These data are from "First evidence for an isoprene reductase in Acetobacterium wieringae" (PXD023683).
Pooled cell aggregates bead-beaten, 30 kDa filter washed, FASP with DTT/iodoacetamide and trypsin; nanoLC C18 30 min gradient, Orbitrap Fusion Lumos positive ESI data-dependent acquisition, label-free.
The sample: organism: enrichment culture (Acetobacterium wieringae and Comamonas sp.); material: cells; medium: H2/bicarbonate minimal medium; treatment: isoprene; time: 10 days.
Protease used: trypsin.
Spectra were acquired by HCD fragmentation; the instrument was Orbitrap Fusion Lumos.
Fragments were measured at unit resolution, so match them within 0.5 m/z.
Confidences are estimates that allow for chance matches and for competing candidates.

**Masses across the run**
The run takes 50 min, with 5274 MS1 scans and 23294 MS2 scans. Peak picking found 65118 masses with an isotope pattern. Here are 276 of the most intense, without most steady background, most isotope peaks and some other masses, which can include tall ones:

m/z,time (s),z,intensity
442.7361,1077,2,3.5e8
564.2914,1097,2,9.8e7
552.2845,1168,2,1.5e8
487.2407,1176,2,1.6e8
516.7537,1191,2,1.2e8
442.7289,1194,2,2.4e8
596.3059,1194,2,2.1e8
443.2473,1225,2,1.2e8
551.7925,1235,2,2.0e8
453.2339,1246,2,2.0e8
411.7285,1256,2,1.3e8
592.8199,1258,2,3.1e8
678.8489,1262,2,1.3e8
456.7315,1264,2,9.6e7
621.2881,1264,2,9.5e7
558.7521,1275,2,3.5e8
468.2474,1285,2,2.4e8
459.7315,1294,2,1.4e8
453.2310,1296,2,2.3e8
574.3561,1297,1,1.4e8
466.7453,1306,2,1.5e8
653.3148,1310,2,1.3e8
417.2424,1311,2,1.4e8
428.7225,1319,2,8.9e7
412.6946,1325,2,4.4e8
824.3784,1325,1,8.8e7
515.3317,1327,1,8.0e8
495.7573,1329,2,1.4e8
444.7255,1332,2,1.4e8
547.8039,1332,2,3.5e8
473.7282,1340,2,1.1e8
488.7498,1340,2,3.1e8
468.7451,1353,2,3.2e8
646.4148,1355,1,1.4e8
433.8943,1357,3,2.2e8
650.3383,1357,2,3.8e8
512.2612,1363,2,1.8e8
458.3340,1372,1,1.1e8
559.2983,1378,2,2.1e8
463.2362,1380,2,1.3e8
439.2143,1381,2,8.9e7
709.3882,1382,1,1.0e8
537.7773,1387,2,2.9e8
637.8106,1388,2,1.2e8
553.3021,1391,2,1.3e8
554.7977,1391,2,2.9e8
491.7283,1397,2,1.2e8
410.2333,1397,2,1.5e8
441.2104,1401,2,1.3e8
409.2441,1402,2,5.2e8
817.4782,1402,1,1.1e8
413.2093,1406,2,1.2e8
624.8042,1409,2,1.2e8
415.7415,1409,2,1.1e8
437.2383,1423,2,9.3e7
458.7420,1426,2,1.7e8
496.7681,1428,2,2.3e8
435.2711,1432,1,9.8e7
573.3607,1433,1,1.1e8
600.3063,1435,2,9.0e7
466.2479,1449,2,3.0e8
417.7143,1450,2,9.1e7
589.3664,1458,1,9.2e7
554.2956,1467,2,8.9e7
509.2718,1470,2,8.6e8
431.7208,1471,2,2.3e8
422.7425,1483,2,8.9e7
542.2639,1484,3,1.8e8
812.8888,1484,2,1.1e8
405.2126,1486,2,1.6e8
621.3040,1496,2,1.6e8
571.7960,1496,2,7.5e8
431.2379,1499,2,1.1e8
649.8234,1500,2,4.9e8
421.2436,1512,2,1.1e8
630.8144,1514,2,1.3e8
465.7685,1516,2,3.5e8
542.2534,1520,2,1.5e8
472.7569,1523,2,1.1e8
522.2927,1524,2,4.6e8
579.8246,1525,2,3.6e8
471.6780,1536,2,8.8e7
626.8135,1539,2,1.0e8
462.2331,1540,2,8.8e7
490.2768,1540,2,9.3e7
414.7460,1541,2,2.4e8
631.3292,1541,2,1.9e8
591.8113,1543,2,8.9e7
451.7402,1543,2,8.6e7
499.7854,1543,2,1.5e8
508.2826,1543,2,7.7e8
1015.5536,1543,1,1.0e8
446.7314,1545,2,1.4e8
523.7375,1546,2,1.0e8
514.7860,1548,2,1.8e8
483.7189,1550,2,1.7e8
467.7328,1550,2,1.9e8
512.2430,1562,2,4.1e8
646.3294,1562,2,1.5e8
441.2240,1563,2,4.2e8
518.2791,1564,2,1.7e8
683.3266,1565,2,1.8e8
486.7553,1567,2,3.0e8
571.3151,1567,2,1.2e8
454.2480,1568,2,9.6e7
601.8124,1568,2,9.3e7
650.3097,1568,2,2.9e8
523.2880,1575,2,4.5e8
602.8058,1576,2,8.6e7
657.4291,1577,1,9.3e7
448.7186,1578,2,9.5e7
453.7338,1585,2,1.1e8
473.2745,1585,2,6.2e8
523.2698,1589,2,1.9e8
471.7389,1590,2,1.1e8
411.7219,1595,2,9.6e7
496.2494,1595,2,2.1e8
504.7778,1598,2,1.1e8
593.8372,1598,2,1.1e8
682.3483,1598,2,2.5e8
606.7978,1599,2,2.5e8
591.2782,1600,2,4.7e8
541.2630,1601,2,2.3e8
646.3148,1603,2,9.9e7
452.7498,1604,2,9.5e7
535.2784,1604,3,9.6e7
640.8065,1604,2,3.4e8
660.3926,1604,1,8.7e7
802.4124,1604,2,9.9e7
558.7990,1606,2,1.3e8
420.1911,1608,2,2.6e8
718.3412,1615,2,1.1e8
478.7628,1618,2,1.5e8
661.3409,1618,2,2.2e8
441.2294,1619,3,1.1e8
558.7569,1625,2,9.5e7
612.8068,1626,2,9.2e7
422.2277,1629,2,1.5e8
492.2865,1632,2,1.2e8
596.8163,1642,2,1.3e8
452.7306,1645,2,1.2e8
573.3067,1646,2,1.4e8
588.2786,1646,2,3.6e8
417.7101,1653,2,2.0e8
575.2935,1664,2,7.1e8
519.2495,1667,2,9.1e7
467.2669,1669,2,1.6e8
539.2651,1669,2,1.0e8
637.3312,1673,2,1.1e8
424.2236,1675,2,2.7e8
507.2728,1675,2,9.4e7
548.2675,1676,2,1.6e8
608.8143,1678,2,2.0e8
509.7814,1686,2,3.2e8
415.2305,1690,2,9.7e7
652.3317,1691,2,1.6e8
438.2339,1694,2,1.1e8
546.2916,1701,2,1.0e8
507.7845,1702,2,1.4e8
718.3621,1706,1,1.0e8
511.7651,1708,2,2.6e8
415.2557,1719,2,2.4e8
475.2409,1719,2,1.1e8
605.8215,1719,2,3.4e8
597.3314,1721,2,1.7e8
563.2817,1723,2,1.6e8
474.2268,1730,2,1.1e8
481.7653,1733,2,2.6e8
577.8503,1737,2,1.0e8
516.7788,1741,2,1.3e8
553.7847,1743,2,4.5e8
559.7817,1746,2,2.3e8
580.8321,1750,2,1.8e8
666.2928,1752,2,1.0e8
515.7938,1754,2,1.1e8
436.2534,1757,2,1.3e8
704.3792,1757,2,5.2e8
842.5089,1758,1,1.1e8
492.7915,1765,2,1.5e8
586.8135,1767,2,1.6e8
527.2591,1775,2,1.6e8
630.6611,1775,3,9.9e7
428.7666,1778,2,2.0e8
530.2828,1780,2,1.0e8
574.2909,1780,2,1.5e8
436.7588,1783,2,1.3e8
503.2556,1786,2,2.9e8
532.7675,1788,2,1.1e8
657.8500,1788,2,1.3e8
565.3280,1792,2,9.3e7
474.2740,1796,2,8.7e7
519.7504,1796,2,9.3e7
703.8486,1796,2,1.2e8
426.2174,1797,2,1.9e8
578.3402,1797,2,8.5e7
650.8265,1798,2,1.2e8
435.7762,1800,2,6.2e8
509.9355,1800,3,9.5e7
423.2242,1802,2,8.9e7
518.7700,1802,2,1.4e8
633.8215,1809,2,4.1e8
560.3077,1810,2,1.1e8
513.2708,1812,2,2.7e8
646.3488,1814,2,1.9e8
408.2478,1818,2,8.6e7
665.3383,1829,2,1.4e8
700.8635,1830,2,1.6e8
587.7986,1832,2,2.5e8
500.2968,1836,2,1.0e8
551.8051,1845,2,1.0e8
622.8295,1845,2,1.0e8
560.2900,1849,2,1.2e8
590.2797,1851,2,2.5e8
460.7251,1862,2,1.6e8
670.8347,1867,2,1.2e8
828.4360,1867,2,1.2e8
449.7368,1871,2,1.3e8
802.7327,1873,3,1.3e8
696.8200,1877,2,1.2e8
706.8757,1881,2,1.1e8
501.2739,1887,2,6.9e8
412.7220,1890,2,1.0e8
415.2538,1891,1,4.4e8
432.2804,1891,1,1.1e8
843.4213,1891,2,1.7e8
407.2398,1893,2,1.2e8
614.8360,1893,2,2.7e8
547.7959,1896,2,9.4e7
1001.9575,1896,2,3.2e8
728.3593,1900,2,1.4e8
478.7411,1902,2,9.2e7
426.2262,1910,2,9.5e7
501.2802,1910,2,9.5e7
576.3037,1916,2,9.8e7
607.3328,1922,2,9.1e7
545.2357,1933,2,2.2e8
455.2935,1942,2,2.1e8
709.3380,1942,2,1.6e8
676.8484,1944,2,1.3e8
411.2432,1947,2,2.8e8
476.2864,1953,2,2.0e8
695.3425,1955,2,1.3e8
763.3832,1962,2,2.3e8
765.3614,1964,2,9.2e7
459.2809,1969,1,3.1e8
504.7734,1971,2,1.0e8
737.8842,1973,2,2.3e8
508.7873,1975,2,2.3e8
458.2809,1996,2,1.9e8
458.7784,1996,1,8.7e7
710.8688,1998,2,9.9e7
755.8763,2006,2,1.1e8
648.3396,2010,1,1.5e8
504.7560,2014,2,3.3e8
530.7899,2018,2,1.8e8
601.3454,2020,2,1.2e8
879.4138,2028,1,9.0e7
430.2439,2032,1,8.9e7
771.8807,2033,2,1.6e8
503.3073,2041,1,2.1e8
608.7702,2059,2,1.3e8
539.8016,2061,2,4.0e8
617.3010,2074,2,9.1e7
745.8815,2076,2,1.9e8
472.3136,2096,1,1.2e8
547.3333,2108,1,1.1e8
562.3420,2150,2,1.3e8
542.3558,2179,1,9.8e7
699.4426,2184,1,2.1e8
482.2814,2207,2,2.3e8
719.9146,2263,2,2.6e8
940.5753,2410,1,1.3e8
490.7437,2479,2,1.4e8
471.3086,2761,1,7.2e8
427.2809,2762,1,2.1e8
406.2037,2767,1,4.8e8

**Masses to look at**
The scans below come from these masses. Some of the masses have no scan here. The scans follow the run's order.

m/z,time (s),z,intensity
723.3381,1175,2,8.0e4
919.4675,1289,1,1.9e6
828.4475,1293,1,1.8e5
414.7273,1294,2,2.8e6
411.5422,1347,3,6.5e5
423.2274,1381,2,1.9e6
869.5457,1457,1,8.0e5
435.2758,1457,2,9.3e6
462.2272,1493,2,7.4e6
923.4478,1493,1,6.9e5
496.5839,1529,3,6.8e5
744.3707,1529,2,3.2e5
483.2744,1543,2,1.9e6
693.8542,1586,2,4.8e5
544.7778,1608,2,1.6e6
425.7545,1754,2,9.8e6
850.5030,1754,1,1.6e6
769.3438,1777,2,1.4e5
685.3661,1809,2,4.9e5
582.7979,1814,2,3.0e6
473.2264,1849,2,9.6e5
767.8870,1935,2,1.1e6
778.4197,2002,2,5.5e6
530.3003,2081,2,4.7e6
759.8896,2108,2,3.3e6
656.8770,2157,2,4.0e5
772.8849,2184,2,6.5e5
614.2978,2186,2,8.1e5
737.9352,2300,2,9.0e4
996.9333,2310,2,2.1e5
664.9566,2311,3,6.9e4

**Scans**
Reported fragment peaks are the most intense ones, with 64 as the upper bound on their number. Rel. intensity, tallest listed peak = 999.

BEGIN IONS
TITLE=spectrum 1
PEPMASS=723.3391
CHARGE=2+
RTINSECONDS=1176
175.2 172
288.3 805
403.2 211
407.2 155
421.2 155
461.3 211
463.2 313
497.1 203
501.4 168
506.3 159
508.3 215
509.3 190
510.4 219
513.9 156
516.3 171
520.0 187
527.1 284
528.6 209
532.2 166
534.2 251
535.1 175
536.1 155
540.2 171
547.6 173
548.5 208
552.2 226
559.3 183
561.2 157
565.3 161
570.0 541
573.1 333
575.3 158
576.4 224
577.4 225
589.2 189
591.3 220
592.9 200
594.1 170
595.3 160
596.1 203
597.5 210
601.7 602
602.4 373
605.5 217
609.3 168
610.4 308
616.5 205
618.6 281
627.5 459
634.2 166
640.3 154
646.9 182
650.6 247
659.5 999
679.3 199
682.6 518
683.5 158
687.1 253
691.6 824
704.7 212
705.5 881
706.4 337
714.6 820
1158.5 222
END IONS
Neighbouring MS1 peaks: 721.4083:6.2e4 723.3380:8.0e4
Marked peaks: 175.2 = y1 +R, 288.3 = y2 +L, 403.2 = y3 +D, 601.7 = y9^2, 659.5 = y10^2 +N(+0.98), 510.4 = b4, 1158.5 = b9, 714.6 = precursor-H2O^2
Rank 1: KN(+0.98)HEEEM(+15.99)KDLR, 65%; or none of these, 35%

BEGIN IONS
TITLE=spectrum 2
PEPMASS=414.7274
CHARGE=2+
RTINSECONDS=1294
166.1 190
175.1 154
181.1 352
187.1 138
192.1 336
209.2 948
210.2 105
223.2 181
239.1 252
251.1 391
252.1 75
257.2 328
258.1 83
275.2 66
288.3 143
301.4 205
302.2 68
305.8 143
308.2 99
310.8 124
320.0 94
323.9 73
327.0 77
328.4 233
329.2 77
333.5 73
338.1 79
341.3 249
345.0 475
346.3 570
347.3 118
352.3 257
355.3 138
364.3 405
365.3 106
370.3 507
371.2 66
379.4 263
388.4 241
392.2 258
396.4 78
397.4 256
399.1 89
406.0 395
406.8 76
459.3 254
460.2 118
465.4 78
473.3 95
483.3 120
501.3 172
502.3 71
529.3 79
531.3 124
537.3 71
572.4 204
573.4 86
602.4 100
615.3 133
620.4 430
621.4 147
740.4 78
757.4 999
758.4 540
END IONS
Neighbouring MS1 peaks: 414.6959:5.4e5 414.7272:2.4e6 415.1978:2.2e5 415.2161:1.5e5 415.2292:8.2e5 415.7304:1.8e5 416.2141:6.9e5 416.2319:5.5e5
Marked peaks: 257.2 = y2 +HT, 370.3 = y3 +L, 483.3 = y4 +I, 620.4 = y5 +H, 310.8 = y5^2, 757.4 = y6 +H, 379.4 = y6^2, 209.2 = b2 +AH, 346.3 = b3 +H, 459.3 = b4 +I, 572.4 = b5 +L, 239.1 = y2-H2O, 352.3 = y3-H2O, 465.4 = y4-H2O, 602.4 = y5-H2O, 181.1 = a2, 406.0 = precursor-H2O^2, 371.2 = y3 isotope, 573.4 = b5 isotope, 621.4 = y5 isotope, 758.4 = y6 isotope
Rank 1: AHHILHT, 99%

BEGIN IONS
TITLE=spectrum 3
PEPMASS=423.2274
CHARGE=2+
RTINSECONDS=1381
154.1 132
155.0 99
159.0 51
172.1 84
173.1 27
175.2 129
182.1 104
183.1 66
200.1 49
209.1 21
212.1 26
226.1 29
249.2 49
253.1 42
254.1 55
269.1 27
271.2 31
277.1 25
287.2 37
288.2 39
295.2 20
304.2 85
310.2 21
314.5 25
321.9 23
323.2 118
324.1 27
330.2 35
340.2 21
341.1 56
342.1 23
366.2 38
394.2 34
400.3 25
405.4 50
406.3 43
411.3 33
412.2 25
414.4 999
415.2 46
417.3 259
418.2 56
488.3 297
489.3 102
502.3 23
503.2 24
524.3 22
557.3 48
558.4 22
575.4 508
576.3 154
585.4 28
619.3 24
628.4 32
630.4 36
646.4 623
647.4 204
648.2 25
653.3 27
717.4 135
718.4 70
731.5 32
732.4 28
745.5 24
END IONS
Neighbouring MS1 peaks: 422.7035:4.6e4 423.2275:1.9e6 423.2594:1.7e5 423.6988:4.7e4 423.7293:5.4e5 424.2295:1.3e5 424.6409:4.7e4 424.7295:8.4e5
Marked peaks: 175.2 = y1 +R, 304.2 = y2 +E, 417.3 = y3 +L, 488.3 = y4 +A, 575.4 = y5 +S, 646.4 = y6 +A, 717.4 = y7 +A, 200.1 = b2 +QA, 271.2 = b3 +A, 287.2 = y2-NH3, 400.3 = y3-NH3, 557.3 = y5-H2O, 628.4 = y6-H2O, 182.1 = b2-H2O, 253.1 = b3-H2O, 254.1 = b3-NH3, 340.2 = b4-H2O, 411.3 = b5-H2O, 524.3 = b6-H2O, 653.3 = b7-H2O, 172.1 = a2, 330.2 = a4, 414.4 = precursor-H2O^2, 418.2 = y3 isotope, 489.3 = y4 isotope, 576.3 = y5 isotope, 647.4 = y6 isotope, 718.4 = y7 isotope
Rank 1: QAASALER, 99%

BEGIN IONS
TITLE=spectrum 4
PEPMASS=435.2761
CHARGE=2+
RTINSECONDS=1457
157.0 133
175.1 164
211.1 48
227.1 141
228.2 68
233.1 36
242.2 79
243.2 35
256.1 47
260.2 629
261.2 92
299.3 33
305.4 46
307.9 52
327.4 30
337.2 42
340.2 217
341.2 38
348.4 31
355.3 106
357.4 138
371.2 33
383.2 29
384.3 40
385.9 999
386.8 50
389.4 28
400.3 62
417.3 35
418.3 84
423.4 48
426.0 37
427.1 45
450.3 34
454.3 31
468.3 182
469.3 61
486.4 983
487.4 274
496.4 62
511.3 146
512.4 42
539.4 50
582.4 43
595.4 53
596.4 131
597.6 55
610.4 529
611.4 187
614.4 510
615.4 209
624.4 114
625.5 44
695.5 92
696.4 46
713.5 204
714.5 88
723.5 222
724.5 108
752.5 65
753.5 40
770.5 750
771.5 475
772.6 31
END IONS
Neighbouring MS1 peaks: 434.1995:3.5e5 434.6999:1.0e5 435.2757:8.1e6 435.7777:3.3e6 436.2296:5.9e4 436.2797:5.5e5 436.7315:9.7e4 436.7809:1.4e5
Marked peaks: 260.2 = y2 +IK, 389.4 = y3 +E, 486.4 = y4 +P, 614.4 = y5 +K, 713.5 = y6 +V, 357.4 = y6^2, 770.5 = y7 +G, 385.9 = y7^2, 157.0 = b2 +VG, 256.1 = b3 +V, 384.3 = b4 +K, 610.4 = b6 +PE, 723.5 = b7 +I, 242.2 = y2-H2O, 468.3 = y4-H2O, 596.4 = y5-H2O, 752.5 = y7-H2O, 582.4 = a6, 695.5 = y6-H2O or a7, 487.4 = y4 isotope, 597.6 = y5-H2O isotope, 611.4 = b6 isotope, 615.4 = y5 isotope, 714.5 = y6 isotope, 724.5 = b7 isotope, 771.5 = y7 isotope
Rank 1: VGVKPEIK, 99%

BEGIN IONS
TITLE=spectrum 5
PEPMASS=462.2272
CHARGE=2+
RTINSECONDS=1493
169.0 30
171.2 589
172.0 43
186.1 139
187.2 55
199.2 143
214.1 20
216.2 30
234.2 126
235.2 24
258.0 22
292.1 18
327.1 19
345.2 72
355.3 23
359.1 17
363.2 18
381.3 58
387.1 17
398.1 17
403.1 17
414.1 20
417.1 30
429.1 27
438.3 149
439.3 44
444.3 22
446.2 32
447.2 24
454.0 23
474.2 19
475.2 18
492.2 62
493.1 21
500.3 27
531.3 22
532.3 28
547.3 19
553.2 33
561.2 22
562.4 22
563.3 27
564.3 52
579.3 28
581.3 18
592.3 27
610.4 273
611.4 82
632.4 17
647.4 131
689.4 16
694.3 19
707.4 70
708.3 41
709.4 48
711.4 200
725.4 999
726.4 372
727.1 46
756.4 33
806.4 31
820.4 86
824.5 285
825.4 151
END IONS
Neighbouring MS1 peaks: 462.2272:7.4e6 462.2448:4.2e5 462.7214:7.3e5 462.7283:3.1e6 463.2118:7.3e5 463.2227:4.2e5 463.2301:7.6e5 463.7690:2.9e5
Marked peaks: 234.2 = y2 +SK, 381.3 = y3 +F, 438.3 = y4 +G, 610.4 = y6 +GD, 725.4 = y7 +D, 824.5 = y8 +V, 199.2 = b2 +VV, 216.2 = y2-H2O, 592.3 = y6-H2O, 707.4 = y7-H2O, 806.4 = y8-H2O, 171.2 = a2, 439.3 = y4 isotope, 611.4 = y6 isotope, 726.4 = y7 isotope, 825.4 = y8 isotope
Rank 1: VVDGDGFSK, 99%

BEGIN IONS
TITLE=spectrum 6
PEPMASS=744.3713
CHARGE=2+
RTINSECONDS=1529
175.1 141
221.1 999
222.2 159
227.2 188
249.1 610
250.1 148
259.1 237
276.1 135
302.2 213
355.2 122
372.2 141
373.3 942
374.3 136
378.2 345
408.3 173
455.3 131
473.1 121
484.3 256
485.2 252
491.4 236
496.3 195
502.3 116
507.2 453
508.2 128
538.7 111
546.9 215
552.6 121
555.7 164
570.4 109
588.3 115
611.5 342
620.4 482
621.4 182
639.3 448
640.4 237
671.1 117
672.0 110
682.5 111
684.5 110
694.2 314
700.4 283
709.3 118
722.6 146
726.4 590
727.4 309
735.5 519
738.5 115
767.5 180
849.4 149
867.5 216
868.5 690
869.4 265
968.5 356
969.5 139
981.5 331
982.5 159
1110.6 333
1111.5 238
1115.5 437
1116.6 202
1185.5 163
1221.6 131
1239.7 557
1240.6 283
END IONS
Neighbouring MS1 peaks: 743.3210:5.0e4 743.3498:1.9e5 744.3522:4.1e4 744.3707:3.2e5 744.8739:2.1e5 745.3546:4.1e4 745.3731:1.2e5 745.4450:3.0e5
Marked peaks: 276.1 = y2 +EK, 373.3 = y3 +P, 502.3 = y4 +E, 639.3 = y5 +H, 767.5 = y6 +K, 868.5 = y7 +T, 981.5 = y8 +I, 491.4 = y8^2, 1110.6 = y9 +E, 1239.7 = y10 +E, 694.2 = y11^2 +F, 249.1 = b2 +TF, 378.2 = b3 +E, 507.2 = b4 +E, 849.4 = b7 +ITK, 1115.5 = b9 +HE, 259.1 = y2-NH3, 355.2 = y3-H2O, 484.3 = y4-H2O, 1221.6 = y10-H2O, 968.5 = b8-H2O, 221.1 = a2, 620.4 = y10^2 or b5, 735.5 = precursor-H2O^2, 374.3 = y3 isotope, 508.2 = b4 isotope, 640.4 = y5 isotope, 869.4 = y7 isotope, 982.5 = y8 isotope, 1111.5 = y9 isotope, 1116.6 = b9 isotope, 1240.6 = y10 isotope
Rank 1: TFEEITKHEPEK, 99%

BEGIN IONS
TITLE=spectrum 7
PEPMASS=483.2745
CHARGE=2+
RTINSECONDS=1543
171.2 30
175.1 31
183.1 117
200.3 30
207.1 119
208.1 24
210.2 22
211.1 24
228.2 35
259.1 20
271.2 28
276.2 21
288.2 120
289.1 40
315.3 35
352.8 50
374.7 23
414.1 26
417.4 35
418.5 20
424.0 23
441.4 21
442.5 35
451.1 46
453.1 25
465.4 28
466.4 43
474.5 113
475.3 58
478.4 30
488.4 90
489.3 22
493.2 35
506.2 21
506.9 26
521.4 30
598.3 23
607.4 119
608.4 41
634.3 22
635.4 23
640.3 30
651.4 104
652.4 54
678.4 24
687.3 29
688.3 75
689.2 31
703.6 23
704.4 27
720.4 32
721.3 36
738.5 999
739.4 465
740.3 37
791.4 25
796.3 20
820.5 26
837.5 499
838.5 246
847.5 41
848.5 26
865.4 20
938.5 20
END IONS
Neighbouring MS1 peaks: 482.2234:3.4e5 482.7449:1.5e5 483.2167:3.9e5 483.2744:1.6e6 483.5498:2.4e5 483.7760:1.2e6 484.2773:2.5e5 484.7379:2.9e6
Marked peaks: 288.2 = y2 +LR, 417.4 = y3 +E, 488.4 = y4 +A, 651.4 = y5 +Y, 738.5 = y6 +S, 837.5 = y7 +V, 228.2 = b2 +KV, 315.3 = b3 +S, 478.4 = b4 +Y, 678.4 = b6 +AE, 271.2 = y2-NH3, 634.3 = y5-NH3, 720.4 = y6-H2O, 820.5 = y7-NH3, 210.2 = b2-H2O, 211.1 = b2-NH3, 200.3 = a2, 521.4 = a5, 474.5 = precursor-H2O^2, 489.3 = y4 isotope, 652.4 = y5 isotope, 739.4 = y6 isotope, 838.5 = y7 isotope
Rank 1: KVSYAELR, 99%

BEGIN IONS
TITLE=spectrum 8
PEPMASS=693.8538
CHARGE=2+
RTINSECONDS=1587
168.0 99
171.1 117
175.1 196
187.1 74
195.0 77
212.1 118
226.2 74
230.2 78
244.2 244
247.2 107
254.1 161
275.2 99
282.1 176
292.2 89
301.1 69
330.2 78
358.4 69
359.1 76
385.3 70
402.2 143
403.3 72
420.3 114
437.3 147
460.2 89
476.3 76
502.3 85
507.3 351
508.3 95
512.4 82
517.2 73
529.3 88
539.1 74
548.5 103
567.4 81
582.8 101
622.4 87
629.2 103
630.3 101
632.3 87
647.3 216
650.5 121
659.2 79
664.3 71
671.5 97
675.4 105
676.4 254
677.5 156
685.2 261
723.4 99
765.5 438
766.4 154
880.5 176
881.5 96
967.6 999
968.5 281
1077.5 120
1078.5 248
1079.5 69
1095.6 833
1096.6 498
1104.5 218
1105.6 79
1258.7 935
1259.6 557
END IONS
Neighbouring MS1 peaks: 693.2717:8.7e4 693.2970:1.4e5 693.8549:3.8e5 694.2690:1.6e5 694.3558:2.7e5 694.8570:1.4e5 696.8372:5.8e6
Marked peaks: 175.1 = y1 +R, 437.3 = y3 +VY, 664.3 = y5 +NL, 765.5 = y6 +T, 880.5 = y7 +D, 967.6 = y8 +S, 1095.6 = y9 +Q, 548.5 = y9^2, 1258.7 = y10 +Y, 292.2 = b2 +KY, 420.3 = b3 +Q, 507.3 = b4 +S, 622.4 = b5 +D, 723.4 = b6 +T, 275.2 = b2-NH3, 402.2 = b3-H2O, 685.2 = precursor-H2O^2, 508.3 = b4 isotope, 766.4 = y6 isotope, 881.5 = y7 isotope, 968.5 = y8 isotope, 1096.6 = y9 isotope, 1259.6 = y10 isotope
Rank 1: KYQSDTNLVYR, 99%

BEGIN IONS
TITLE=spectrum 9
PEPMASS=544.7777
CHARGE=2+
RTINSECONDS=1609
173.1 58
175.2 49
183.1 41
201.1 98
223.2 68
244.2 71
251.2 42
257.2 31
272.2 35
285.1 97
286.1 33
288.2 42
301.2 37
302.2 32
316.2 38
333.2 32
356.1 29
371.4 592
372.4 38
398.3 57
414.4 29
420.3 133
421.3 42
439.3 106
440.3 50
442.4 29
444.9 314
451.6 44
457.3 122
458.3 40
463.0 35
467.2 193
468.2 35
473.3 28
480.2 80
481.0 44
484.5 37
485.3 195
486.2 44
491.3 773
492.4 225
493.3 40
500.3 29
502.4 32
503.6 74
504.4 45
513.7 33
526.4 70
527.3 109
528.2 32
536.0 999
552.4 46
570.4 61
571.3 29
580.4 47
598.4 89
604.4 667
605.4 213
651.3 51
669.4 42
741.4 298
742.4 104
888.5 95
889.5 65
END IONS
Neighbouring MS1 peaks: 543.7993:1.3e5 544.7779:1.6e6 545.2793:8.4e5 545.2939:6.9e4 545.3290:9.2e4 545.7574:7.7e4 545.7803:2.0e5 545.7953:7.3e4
Marked peaks: 175.2 = y1 +R, 333.2 = y3 +TG, 420.3 = y4 +S, 491.3 = y5 +A, 604.4 = y6 +I, 741.4 = y7 +H, 371.4 = y7^2, 888.5 = y8 +F, 444.9 = y8^2, 201.1 = b2 +EA, 485.3 = b4 +FH, 598.4 = b5 +I, 669.4 = b6 +A, 316.2 = y3-NH3, 473.3 = y5-H2O, 183.1 = b2-H2O, 467.2 = b4-H2O, 580.4 = b5-H2O, 651.3 = b6-H2O, 173.1 = a2, 457.3 = a4, 536.0 = precursor-H2O^2, 421.3 = y4 isotope, 486.2 = b4 isotope, 492.4 = y5 isotope, 605.4 = y6 isotope, 742.4 = y7 isotope, 889.5 = y8 isotope
Rank 1: EAFHIASTGR, 99%

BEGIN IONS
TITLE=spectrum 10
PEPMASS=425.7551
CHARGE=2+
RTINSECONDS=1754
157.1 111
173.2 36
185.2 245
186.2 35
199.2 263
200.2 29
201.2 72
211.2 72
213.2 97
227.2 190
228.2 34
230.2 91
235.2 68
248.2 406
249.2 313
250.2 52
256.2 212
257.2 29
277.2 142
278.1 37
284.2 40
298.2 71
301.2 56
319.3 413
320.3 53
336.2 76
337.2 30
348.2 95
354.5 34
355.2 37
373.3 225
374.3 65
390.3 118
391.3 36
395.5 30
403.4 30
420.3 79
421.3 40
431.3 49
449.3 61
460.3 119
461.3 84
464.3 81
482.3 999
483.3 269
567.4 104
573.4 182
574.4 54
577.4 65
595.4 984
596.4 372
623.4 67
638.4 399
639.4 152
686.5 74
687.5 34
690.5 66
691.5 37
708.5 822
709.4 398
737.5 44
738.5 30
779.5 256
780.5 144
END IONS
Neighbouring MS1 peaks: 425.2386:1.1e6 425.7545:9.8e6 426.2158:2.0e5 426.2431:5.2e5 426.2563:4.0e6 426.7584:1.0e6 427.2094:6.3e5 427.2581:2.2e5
Marked peaks: 248.2 = y2 +TK, 319.3 = y3 +A, 482.3 = y4 +Y, 595.4 = y5 +L, 298.2 = y5^2, 708.5 = y6 +L, 779.5 = y7 +A, 390.3 = y7^2, 256.2 = b3 +AAL, 230.2 = y2-H2O, 301.2 = y3-H2O, 464.3 = y4-H2O, 577.4 = y5-H2O, 690.5 = y6-H2O, 686.5 = b7-H2O, 483.3 = y4 isotope, 596.4 = y5 isotope, 687.5 = b7-H2O isotope, 709.4 = y6 isotope, 780.5 = y7 isotope
Rank 1: AALLYATK, 98%

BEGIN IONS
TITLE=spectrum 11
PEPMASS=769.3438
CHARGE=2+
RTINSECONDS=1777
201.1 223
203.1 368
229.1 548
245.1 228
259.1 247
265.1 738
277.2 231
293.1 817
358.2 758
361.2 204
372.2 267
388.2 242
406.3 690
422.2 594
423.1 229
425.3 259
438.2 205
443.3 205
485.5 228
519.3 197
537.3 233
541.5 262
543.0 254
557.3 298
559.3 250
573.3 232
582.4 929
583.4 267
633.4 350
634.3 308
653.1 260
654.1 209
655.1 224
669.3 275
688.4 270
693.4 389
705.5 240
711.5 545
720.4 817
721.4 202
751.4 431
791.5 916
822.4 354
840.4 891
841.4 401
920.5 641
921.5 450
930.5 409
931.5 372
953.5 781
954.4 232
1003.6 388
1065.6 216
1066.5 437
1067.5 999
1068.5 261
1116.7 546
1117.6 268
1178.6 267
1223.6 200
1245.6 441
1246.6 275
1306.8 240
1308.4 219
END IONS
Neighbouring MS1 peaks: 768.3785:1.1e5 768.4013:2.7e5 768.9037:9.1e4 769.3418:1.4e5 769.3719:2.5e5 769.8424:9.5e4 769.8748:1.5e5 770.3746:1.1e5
Marked peaks: 582.4 = y5, 711.5 = y6 +E, 840.4 = y7 +E, 953.5 = y8 +L, 1116.7 = y9 +Y, 1245.6 = y10 +E, 293.1 = b2 +YE, 422.2 = b3 +E, 265.1 = a2, 557.3 = a4, 423.1 = b3 isotope, 583.4 = y5 isotope, 841.4 = y7 isotope, 954.4 = y8 isotope, 1117.6 = y9 isotope, 1246.6 = y10 isotope
Rank 1: YEEYLEEPNSHK, 99%

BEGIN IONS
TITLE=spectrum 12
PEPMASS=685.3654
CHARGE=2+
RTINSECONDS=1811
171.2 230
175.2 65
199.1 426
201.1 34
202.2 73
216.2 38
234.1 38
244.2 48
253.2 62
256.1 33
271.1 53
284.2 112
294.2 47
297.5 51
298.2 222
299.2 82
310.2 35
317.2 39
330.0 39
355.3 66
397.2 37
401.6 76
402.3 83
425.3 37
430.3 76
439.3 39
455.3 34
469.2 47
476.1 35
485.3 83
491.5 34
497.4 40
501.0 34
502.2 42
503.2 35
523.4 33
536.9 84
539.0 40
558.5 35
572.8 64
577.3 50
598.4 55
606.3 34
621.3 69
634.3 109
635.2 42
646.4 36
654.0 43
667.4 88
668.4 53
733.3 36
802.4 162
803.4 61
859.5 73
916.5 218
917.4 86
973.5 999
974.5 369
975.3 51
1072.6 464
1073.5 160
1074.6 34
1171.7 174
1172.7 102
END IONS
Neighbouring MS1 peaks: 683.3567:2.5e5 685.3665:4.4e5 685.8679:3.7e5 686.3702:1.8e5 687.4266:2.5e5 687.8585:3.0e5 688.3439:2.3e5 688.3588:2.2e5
Marked peaks: 175.2 = y1 +R, 317.2 = y3 +AA, 577.3 = y5 +ME, 634.3 = y6 +G, 802.4 = y8 +PA, 859.5 = y9 +G, 430.3 = y9^2, 916.5 = y10 +G, 973.5 = y11 +G, 1072.6 = y12 +V, 536.9 = y12^2, 1171.7 = y13 +V, 199.1 = b2 +VV, 298.2 = b3 +V, 171.2 = a2, 635.2 = y6 isotope, 803.4 = y8 isotope, 917.4 = y10 isotope, 974.5 = y11 isotope, 1073.5 = y12 isotope, 1172.7 = y13 isotope
Rank 1: VVVVGGGPAGMEAAR, 99%

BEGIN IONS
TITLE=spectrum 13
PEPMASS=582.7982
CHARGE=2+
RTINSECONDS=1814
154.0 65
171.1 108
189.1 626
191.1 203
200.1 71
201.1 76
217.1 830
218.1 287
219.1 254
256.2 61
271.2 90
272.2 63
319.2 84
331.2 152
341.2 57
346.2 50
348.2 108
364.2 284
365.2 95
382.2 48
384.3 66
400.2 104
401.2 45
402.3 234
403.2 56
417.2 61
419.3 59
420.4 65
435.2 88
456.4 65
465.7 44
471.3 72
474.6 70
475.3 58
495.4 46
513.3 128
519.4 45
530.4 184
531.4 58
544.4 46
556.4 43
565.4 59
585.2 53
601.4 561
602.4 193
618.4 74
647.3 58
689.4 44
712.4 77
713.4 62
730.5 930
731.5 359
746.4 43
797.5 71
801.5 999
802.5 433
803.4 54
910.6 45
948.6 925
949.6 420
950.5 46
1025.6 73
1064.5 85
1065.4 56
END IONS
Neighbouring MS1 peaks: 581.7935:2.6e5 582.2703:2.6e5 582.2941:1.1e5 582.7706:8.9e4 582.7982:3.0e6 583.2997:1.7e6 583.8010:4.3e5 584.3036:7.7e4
Marked peaks: 218.1 = y2 +AK, 331.2 = y3 +L, 402.3 = y4 +A, 530.4 = y5 +Q, 601.4 = y6 +A, 730.5 = y7 +E, 801.5 = y8 +A, 948.6 = y9 +F, 217.1 = b2 +SE, 364.2 = b3 +F, 435.2 = b4 +A, 201.1 = y2-NH3, 384.3 = y4-H2O, 513.3 = y5-NH3, 712.4 = y7-H2O, 346.2 = b3-H2O, 417.2 = b4-H2O, 746.4 = b7-NH3, 189.1 = a2, 365.2 = b3 isotope, 403.2 = y4 isotope, 531.4 = y5 isotope, 602.4 = y6 isotope, 731.5 = y7 isotope, 802.5 = y8 isotope, 949.6 = y9 isotope
Rank 1: SEFAEAQALAK, 99%

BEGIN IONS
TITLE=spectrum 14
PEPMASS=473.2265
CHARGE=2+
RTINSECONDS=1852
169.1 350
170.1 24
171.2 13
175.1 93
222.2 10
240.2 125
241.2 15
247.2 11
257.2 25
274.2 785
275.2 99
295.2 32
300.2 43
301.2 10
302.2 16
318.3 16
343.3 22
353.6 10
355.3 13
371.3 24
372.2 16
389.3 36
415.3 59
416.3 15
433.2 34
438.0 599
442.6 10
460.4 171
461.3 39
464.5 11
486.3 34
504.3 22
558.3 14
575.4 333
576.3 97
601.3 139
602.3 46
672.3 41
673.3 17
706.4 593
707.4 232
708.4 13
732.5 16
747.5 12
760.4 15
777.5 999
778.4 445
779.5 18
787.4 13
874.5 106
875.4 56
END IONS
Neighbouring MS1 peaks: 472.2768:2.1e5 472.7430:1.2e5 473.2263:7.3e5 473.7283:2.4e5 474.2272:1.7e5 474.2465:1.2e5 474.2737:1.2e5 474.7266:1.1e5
Marked peaks: 175.1 = y1 +R, 274.2 = y2 +V, 389.3 = y3 +D, 460.4 = y4 +A, 575.4 = y5 +D, 706.4 = y6 +M, 777.5 = y7 +A, 874.5 = y8 +P, 438.0 = y8^2, 169.1 = b2 +AP, 240.2 = b3 +A, 486.3 = b5 +MD, 672.3 = b7 +AD, 257.2 = y2-NH3, 343.3 = a4, 461.3 = y4 isotope, 576.3 = y5 isotope, 673.3 = b7 isotope, 707.4 = y6 isotope, 778.4 = y7 isotope, 875.4 = y8 isotope
Rank 1: APAMDADVR, 99%

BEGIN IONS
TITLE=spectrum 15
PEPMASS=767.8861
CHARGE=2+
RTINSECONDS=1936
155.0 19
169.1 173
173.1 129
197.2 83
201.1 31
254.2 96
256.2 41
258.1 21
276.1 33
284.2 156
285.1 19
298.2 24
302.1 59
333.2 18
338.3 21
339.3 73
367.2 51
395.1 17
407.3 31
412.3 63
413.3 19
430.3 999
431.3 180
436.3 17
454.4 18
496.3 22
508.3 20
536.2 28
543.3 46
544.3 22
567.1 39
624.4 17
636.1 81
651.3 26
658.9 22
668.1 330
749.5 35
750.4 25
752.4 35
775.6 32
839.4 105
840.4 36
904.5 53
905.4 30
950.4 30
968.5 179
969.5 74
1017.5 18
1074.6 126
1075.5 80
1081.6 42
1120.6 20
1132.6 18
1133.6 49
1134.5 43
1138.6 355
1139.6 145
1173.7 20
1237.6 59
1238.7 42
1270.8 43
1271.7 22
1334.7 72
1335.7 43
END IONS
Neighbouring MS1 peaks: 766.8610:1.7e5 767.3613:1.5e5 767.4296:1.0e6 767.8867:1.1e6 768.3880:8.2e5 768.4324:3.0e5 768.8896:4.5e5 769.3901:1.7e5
Marked peaks: 407.3 = y3 +M(+15.99)LK, 536.2 = y4 +E, 651.3 = y5 +D, 752.4 = y6 +T, 839.4 = y7 +S, 968.5 = y8 +E, 1081.6 = y9 +I, 1138.6 = y10 +G, 1237.6 = y11 +V, 1334.7 = y12 +P, 668.1 = y12^2, 201.1 = b2 +SI, 298.2 = b3 +P, 950.4 = y8-H2O, 1120.6 = y10-H2O, 436.3 = b5-H2O, 173.1 = a2, 840.4 = y7 isotope, 969.5 = y8 isotope, 1139.6 = y10 isotope, 1238.7 = y11 isotope, 1335.7 = y12 isotope
Rank 1: SIPVGIESTDEM(+15.99)LK, 99%

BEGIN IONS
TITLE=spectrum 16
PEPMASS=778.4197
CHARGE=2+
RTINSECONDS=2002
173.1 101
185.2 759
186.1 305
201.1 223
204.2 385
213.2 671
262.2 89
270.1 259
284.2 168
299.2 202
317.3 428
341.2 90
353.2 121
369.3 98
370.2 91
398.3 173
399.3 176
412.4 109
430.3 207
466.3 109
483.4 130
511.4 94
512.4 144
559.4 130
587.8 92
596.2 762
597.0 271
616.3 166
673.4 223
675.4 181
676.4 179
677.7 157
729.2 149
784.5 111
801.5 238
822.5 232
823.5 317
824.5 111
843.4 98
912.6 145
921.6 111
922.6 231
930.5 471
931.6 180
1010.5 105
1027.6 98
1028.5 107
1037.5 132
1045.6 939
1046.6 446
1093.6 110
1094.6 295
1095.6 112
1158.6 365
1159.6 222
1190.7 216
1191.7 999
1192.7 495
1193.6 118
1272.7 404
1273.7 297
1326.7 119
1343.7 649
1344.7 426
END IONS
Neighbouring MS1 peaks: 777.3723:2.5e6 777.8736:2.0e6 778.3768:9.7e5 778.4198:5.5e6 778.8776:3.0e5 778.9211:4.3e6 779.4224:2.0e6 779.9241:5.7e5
Marked peaks: 204.2 = y2 +GK, 317.3 = y3 +L, 430.3 = y4 +I, 559.4 = y5 +E, 673.4 = y6 +N, 801.5 = y7 +Q, 930.5 = y8 +E, 1045.6 = y9 +D, 1158.6 = y10 +L, 1272.7 = y11 +N, 1343.7 = y12 +A, 213.2 = b2 +VL, 284.2 = b3 +A, 398.3 = b4 +N, 511.4 = b5 +L, 299.2 = y3-H2O, 412.4 = y4-H2O, 784.5 = y7-NH3, 912.6 = y8-H2O, 1027.6 = y9-H2O, 1028.5 = y9-NH3, 1326.7 = y12-NH3, 185.2 = a2, 483.4 = a5, 931.6 = y8 isotope, 1046.6 = y9 isotope, 1159.6 = y10 isotope, 1273.7 = y11 isotope, 1344.7 = y12 isotope
Rank 1: VLANLDEQNEILGK, 99%

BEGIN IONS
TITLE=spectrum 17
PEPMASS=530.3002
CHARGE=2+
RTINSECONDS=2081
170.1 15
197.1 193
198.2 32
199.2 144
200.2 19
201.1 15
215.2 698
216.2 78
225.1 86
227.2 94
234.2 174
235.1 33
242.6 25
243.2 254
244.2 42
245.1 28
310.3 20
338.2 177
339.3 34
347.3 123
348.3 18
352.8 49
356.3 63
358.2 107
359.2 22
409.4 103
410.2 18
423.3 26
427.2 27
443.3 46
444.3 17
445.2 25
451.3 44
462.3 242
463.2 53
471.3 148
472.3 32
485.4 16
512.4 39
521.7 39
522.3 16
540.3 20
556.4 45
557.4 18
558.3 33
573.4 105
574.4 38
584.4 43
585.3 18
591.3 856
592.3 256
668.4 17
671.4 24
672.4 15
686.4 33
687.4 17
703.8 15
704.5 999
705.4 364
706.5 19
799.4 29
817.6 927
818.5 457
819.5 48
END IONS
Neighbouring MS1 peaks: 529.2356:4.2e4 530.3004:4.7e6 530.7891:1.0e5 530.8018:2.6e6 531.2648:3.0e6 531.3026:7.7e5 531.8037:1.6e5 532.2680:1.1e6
Marked peaks: 234.2 = y2 +SK, 347.3 = y3 +I, 462.3 = y4 +D, 591.3 = y5 +E, 704.5 = y6 +L, 352.8 = y6^2, 817.6 = y7 +L, 409.4 = y7^2, 243.2 = b2 +EI, 356.3 = b3 +L, 445.2 = y4-NH3, 573.4 = y5-H2O, 686.4 = y6-H2O, 799.4 = y7-H2O, 225.1 = b2-H2O, 338.2 = b3-H2O, 451.3 = b4-H2O, 215.2 = a2, 463.2 = y4 isotope, 592.3 = y5 isotope, 705.4 = y6 isotope, 818.5 = y7 isotope
Rank 1: EILLEDISK, 99%

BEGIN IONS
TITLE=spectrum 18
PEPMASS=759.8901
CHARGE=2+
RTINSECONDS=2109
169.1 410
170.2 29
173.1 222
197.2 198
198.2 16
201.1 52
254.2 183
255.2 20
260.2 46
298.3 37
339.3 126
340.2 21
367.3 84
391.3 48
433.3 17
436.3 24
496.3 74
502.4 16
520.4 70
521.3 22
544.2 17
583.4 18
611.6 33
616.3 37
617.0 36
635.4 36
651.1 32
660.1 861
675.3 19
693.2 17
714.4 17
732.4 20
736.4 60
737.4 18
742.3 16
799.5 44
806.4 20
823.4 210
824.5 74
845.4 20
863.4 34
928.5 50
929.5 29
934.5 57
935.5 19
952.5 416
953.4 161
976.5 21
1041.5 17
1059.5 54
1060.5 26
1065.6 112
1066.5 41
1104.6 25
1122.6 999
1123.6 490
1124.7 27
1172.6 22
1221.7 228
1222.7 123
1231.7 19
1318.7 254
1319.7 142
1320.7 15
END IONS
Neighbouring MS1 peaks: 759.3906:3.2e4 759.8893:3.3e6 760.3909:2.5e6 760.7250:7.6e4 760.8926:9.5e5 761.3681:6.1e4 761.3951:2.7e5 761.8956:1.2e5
Relative to scan 15, the neutral mass is about 15.99 Da lighter. The peaks in common include that scan's b2 and b3. Moved by the same mass: that scan's y3 to 391.3, y4 to 520.4, y5 to 635.4, y6 to 736.4, y7 to 823.4.
Marked peaks: 260.2 = y2 +LK, 391.3 = y3 +M, 520.4 = y4 +E, 635.4 = y5 +D, 736.4 = y6 +T, 823.4 = y7 +S, 952.5 = y8 +E, 1065.6 = y9 +I, 1122.6 = y10 +G, 1221.7 = y11 +V, 611.6 = y11^2, 1318.7 = y12 +P, 660.1 = y12^2, 201.1 = b2 +SI, 298.3 = b3 +P, 806.4 = y7-NH3, 934.5 = y8-H2O, 1104.6 = y10-H2O, 436.3 = b5-H2O, 173.1 = a2, 521.3 = y4 isotope, 737.4 = y6 isotope, 824.5 = y7 isotope, 953.4 = y8 isotope, 1066.5 = y9 isotope, 1123.6 = y10 isotope, 1222.7 = y11 isotope, 1319.7 = y12 isotope
Rank 1: SIPVGIESTDEMLK, 99%

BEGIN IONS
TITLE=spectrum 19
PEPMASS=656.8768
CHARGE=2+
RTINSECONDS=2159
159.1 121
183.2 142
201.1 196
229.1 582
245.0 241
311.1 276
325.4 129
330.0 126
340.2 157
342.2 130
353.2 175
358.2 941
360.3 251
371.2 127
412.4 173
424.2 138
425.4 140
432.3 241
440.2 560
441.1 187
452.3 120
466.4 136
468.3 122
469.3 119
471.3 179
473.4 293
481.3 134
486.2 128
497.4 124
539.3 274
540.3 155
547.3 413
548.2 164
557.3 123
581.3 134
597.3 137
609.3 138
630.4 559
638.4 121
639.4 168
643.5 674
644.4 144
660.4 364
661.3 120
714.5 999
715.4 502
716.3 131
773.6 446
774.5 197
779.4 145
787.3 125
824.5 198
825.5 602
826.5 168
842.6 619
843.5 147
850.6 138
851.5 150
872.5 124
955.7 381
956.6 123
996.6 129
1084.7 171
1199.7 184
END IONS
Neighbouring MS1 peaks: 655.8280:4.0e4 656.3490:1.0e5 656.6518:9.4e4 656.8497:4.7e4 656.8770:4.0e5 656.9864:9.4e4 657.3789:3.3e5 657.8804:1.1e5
Marked peaks: 360.3 = y3 +NVK, 473.4 = y4 +L, 643.5 = y6 +GL, 714.5 = y7 +A, 842.6 = y8 +Q, 955.7 = y9 +L, 1084.7 = y10 +E, 1199.7 = y11 +D, 229.1 = b2 +LD, 358.2 = b3 +E, 471.3 = b4 +L, 342.2 = y3-H2O, 825.5 = y8-NH3, 340.2 = b3-H2O, 581.3 = b5-H2O, 201.1 = a2, 644.4 = y6 isotope, 715.4 = y7 isotope, 826.5 = y8-NH3 isotope, 843.5 = y8 isotope, 956.6 = y9 isotope
Rank 1: LDELQAGLLNVK, 99%

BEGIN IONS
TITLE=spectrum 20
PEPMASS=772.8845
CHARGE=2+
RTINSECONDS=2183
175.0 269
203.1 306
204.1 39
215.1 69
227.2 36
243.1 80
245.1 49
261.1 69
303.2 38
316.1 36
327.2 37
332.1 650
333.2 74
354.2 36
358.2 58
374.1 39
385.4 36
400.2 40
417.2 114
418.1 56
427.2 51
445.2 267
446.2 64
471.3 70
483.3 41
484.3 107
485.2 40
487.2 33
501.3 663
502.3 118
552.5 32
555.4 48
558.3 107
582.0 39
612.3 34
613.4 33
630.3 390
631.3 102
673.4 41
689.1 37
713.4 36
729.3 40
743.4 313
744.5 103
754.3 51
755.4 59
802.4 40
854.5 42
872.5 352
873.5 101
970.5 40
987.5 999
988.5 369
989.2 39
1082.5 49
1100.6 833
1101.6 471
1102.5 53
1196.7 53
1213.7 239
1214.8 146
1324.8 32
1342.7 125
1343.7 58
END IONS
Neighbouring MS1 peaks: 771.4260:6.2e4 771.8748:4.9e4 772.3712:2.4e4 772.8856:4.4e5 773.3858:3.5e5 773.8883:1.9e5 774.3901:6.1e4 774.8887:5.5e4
Marked peaks: 303.2 = y2 +QR, 501.3 = y4 +PT, 630.3 = y5 +E, 743.4 = y6 +L, 872.5 = y7 +E, 987.5 = y8 +D, 1100.6 = y9 +I, 1213.7 = y10 +I, 1342.7 = y11 +E, 203.1 = b2 +AM, 332.1 = b3 +E, 445.2 = b4 +I, 558.3 = b5 +I, 673.4 = b6 +D, 802.4 = b7 +E, 483.3 = y4-H2O, 484.3 = y4-NH3, 612.3 = y5-H2O, 854.5 = y7-H2O, 970.5 = y8-NH3, 1082.5 = y9-H2O, 1196.7 = y10-NH3, 1324.8 = y11-H2O, 427.2 = b4-H2O, 417.2 = a4, 175.0 = a2 or y1, 446.2 = b4 isotope, 485.2 = y4-NH3 isotope, 502.3 = y4 isotope, 631.3 = y5 isotope, 744.5 = y6 isotope, 873.5 = y7 isotope, 988.5 = y8 isotope, 1101.6 = y9 isotope, 1214.8 = y10 isotope, 1343.7 = y11 isotope
Rank 1: AMEIIDELEPTQR, 99%

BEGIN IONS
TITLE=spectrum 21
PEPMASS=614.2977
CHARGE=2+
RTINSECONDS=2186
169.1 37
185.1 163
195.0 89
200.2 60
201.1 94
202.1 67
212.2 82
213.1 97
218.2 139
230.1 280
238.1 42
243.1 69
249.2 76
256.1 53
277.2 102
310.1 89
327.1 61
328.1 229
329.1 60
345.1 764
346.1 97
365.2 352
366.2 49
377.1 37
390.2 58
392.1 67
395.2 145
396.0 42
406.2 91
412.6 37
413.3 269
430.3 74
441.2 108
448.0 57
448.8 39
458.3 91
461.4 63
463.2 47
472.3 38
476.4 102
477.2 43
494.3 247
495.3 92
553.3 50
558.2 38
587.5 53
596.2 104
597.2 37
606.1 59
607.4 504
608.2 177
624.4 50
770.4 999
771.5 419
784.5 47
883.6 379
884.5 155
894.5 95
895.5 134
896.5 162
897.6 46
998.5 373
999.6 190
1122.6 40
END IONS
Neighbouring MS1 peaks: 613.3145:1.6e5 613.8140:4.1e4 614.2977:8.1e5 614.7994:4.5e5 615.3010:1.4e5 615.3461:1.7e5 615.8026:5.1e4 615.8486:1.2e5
Marked peaks: 218.2 = y2 +AK, 365.2 = y3 +F, 494.3 = y4 +E, 607.4 = y5 +L, 770.4 = y6 +Y, 883.6 = y7 +L, 998.5 = y8 +D, 230.1 = b2 +DN, 345.1 = b3 +D, 458.3 = b4 +L, 200.2 = y2-H2O, 201.1 = y2-NH3, 476.4 = y4-H2O, 212.2 = b2-H2O, 213.1 = b2-NH3, 327.1 = b3-H2O, 328.1 = b3-NH3, 441.2 = b4-NH3, 430.3 = a4, 366.2 = y3 isotope, 495.3 = y4 isotope, 608.2 = y5 isotope, 771.5 = y6 isotope, 884.5 = y7 isotope, 999.6 = y8 isotope
Rank 1: DNDLYLEFAK, 99%

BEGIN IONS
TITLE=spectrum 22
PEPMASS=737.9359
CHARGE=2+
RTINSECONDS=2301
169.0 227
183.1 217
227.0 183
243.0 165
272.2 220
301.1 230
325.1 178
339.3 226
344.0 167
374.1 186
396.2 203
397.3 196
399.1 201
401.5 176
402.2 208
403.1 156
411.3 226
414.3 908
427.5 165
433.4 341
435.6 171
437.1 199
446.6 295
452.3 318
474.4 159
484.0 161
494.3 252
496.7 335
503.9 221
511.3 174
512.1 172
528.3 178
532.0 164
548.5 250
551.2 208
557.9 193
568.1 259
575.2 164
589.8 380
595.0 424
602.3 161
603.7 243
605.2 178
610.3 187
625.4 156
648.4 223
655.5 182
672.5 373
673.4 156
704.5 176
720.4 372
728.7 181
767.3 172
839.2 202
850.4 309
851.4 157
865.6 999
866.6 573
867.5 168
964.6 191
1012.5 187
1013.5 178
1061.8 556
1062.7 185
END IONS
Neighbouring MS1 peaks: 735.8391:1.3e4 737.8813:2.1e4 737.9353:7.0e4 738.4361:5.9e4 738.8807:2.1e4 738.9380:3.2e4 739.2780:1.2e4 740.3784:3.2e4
Marked peaks: 655.5 = y6, 865.6 = y8 +PI, 433.4 = y8^2, 964.6 = y9 +V, 1061.8 = y10 +P, 511.3 = b5, 610.3 = b6 +V, 396.2 = b4-H2O, 494.3 = b5-NH3, 272.2 = a3, 414.3 = b4 or y4, 866.6 = y8 isotope, 1062.7 = y10 isotope
Rank 1: LN(+0.98)ANPVPIQLPIGK, 35%; or none of these, 65%

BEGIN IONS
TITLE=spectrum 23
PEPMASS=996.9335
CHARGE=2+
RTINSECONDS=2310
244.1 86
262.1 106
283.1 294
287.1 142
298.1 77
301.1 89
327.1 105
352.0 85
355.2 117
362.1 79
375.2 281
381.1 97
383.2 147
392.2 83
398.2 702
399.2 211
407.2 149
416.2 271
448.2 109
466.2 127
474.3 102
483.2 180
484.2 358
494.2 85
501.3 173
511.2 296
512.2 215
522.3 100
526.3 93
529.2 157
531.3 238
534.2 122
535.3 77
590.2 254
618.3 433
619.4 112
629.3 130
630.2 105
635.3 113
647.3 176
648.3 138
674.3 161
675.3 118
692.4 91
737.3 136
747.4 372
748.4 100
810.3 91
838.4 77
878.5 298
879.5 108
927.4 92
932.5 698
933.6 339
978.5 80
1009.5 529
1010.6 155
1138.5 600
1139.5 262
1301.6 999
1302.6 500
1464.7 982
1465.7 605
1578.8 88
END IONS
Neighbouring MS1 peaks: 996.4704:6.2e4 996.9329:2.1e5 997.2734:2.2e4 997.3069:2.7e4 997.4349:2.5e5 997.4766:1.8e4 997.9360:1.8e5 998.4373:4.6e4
Marked peaks: 262.1 = y2 +DK, 375.2 = y3 +I, 474.3 = y4 +V, 531.3 = y5 +G, 618.3 = y6 +S, 747.4 = y7 +E, 878.5 = y8 +M, 1009.5 = y9 +M, 1138.5 = y10 +E, 1301.6 = y11 +Y, 1464.7 = y12 +Y, 932.5 = y16^2, 301.1 = b3 +EGN, 416.2 = b4 +D, 529.2 = b5 +L, 692.4 = b6 +Y, 244.1 = y2-H2O, 283.1 = b3-H2O, 398.2 = b4-H2O, 511.2 = b5-H2O, 674.3 = b6-H2O, 838.4 = b7-NH3, 501.3 = a5, 619.4 = y6 isotope, 748.4 = y7 isotope, 879.5 = y8 isotope, 1010.6 = y9 isotope, 1139.5 = y10 isotope, 1302.6 = y11 isotope, 1465.7 = y12 isotope
Rank 1: EGNDLYYEMMESGVIDK, 99%

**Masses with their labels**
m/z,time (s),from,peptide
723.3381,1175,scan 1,KN(+0.98)HEEEM(+15.99)KDLR (uncertain)
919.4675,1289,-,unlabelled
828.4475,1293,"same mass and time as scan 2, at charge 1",AHHILHT
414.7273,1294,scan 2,AHHILHT
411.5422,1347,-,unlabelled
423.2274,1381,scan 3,QAASALER
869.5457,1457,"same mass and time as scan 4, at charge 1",VGVKPEIK
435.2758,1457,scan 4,VGVKPEIK
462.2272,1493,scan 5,VVDGDGFSK
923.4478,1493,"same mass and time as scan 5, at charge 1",VVDGDGFSK
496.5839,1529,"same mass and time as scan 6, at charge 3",TFEEITKHEPEK
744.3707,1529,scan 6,TFEEITKHEPEK
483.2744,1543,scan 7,KVSYAELR
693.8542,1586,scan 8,KYQSDTNLVYR
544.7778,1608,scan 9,EAFHIASTGR
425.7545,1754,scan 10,AALLYATK
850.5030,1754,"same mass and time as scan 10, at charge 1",AALLYATK
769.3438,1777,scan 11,YEEYLEEPNSHK
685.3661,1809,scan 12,VVVVGGGPAGMEAAR
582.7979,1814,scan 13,SEFAEAQALAK
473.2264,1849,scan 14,APAMDADVR
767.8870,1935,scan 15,SIPVGIESTDEM(+15.99)LK
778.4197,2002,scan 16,VLANLDEQNEILGK
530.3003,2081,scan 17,EILLEDISK
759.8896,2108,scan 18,SIPVGIESTDEMLK
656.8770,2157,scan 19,LDELQAGLLNVK
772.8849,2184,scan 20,AMEIIDELEPTQR
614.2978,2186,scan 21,DNDLYLEFAK
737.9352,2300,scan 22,LN(+0.98)ANPVPIQLPIGK (only a guess)
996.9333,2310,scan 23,EGNDLYYEMMESGVIDK
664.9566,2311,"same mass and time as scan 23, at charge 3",EGNDLYYEMMESGVIDK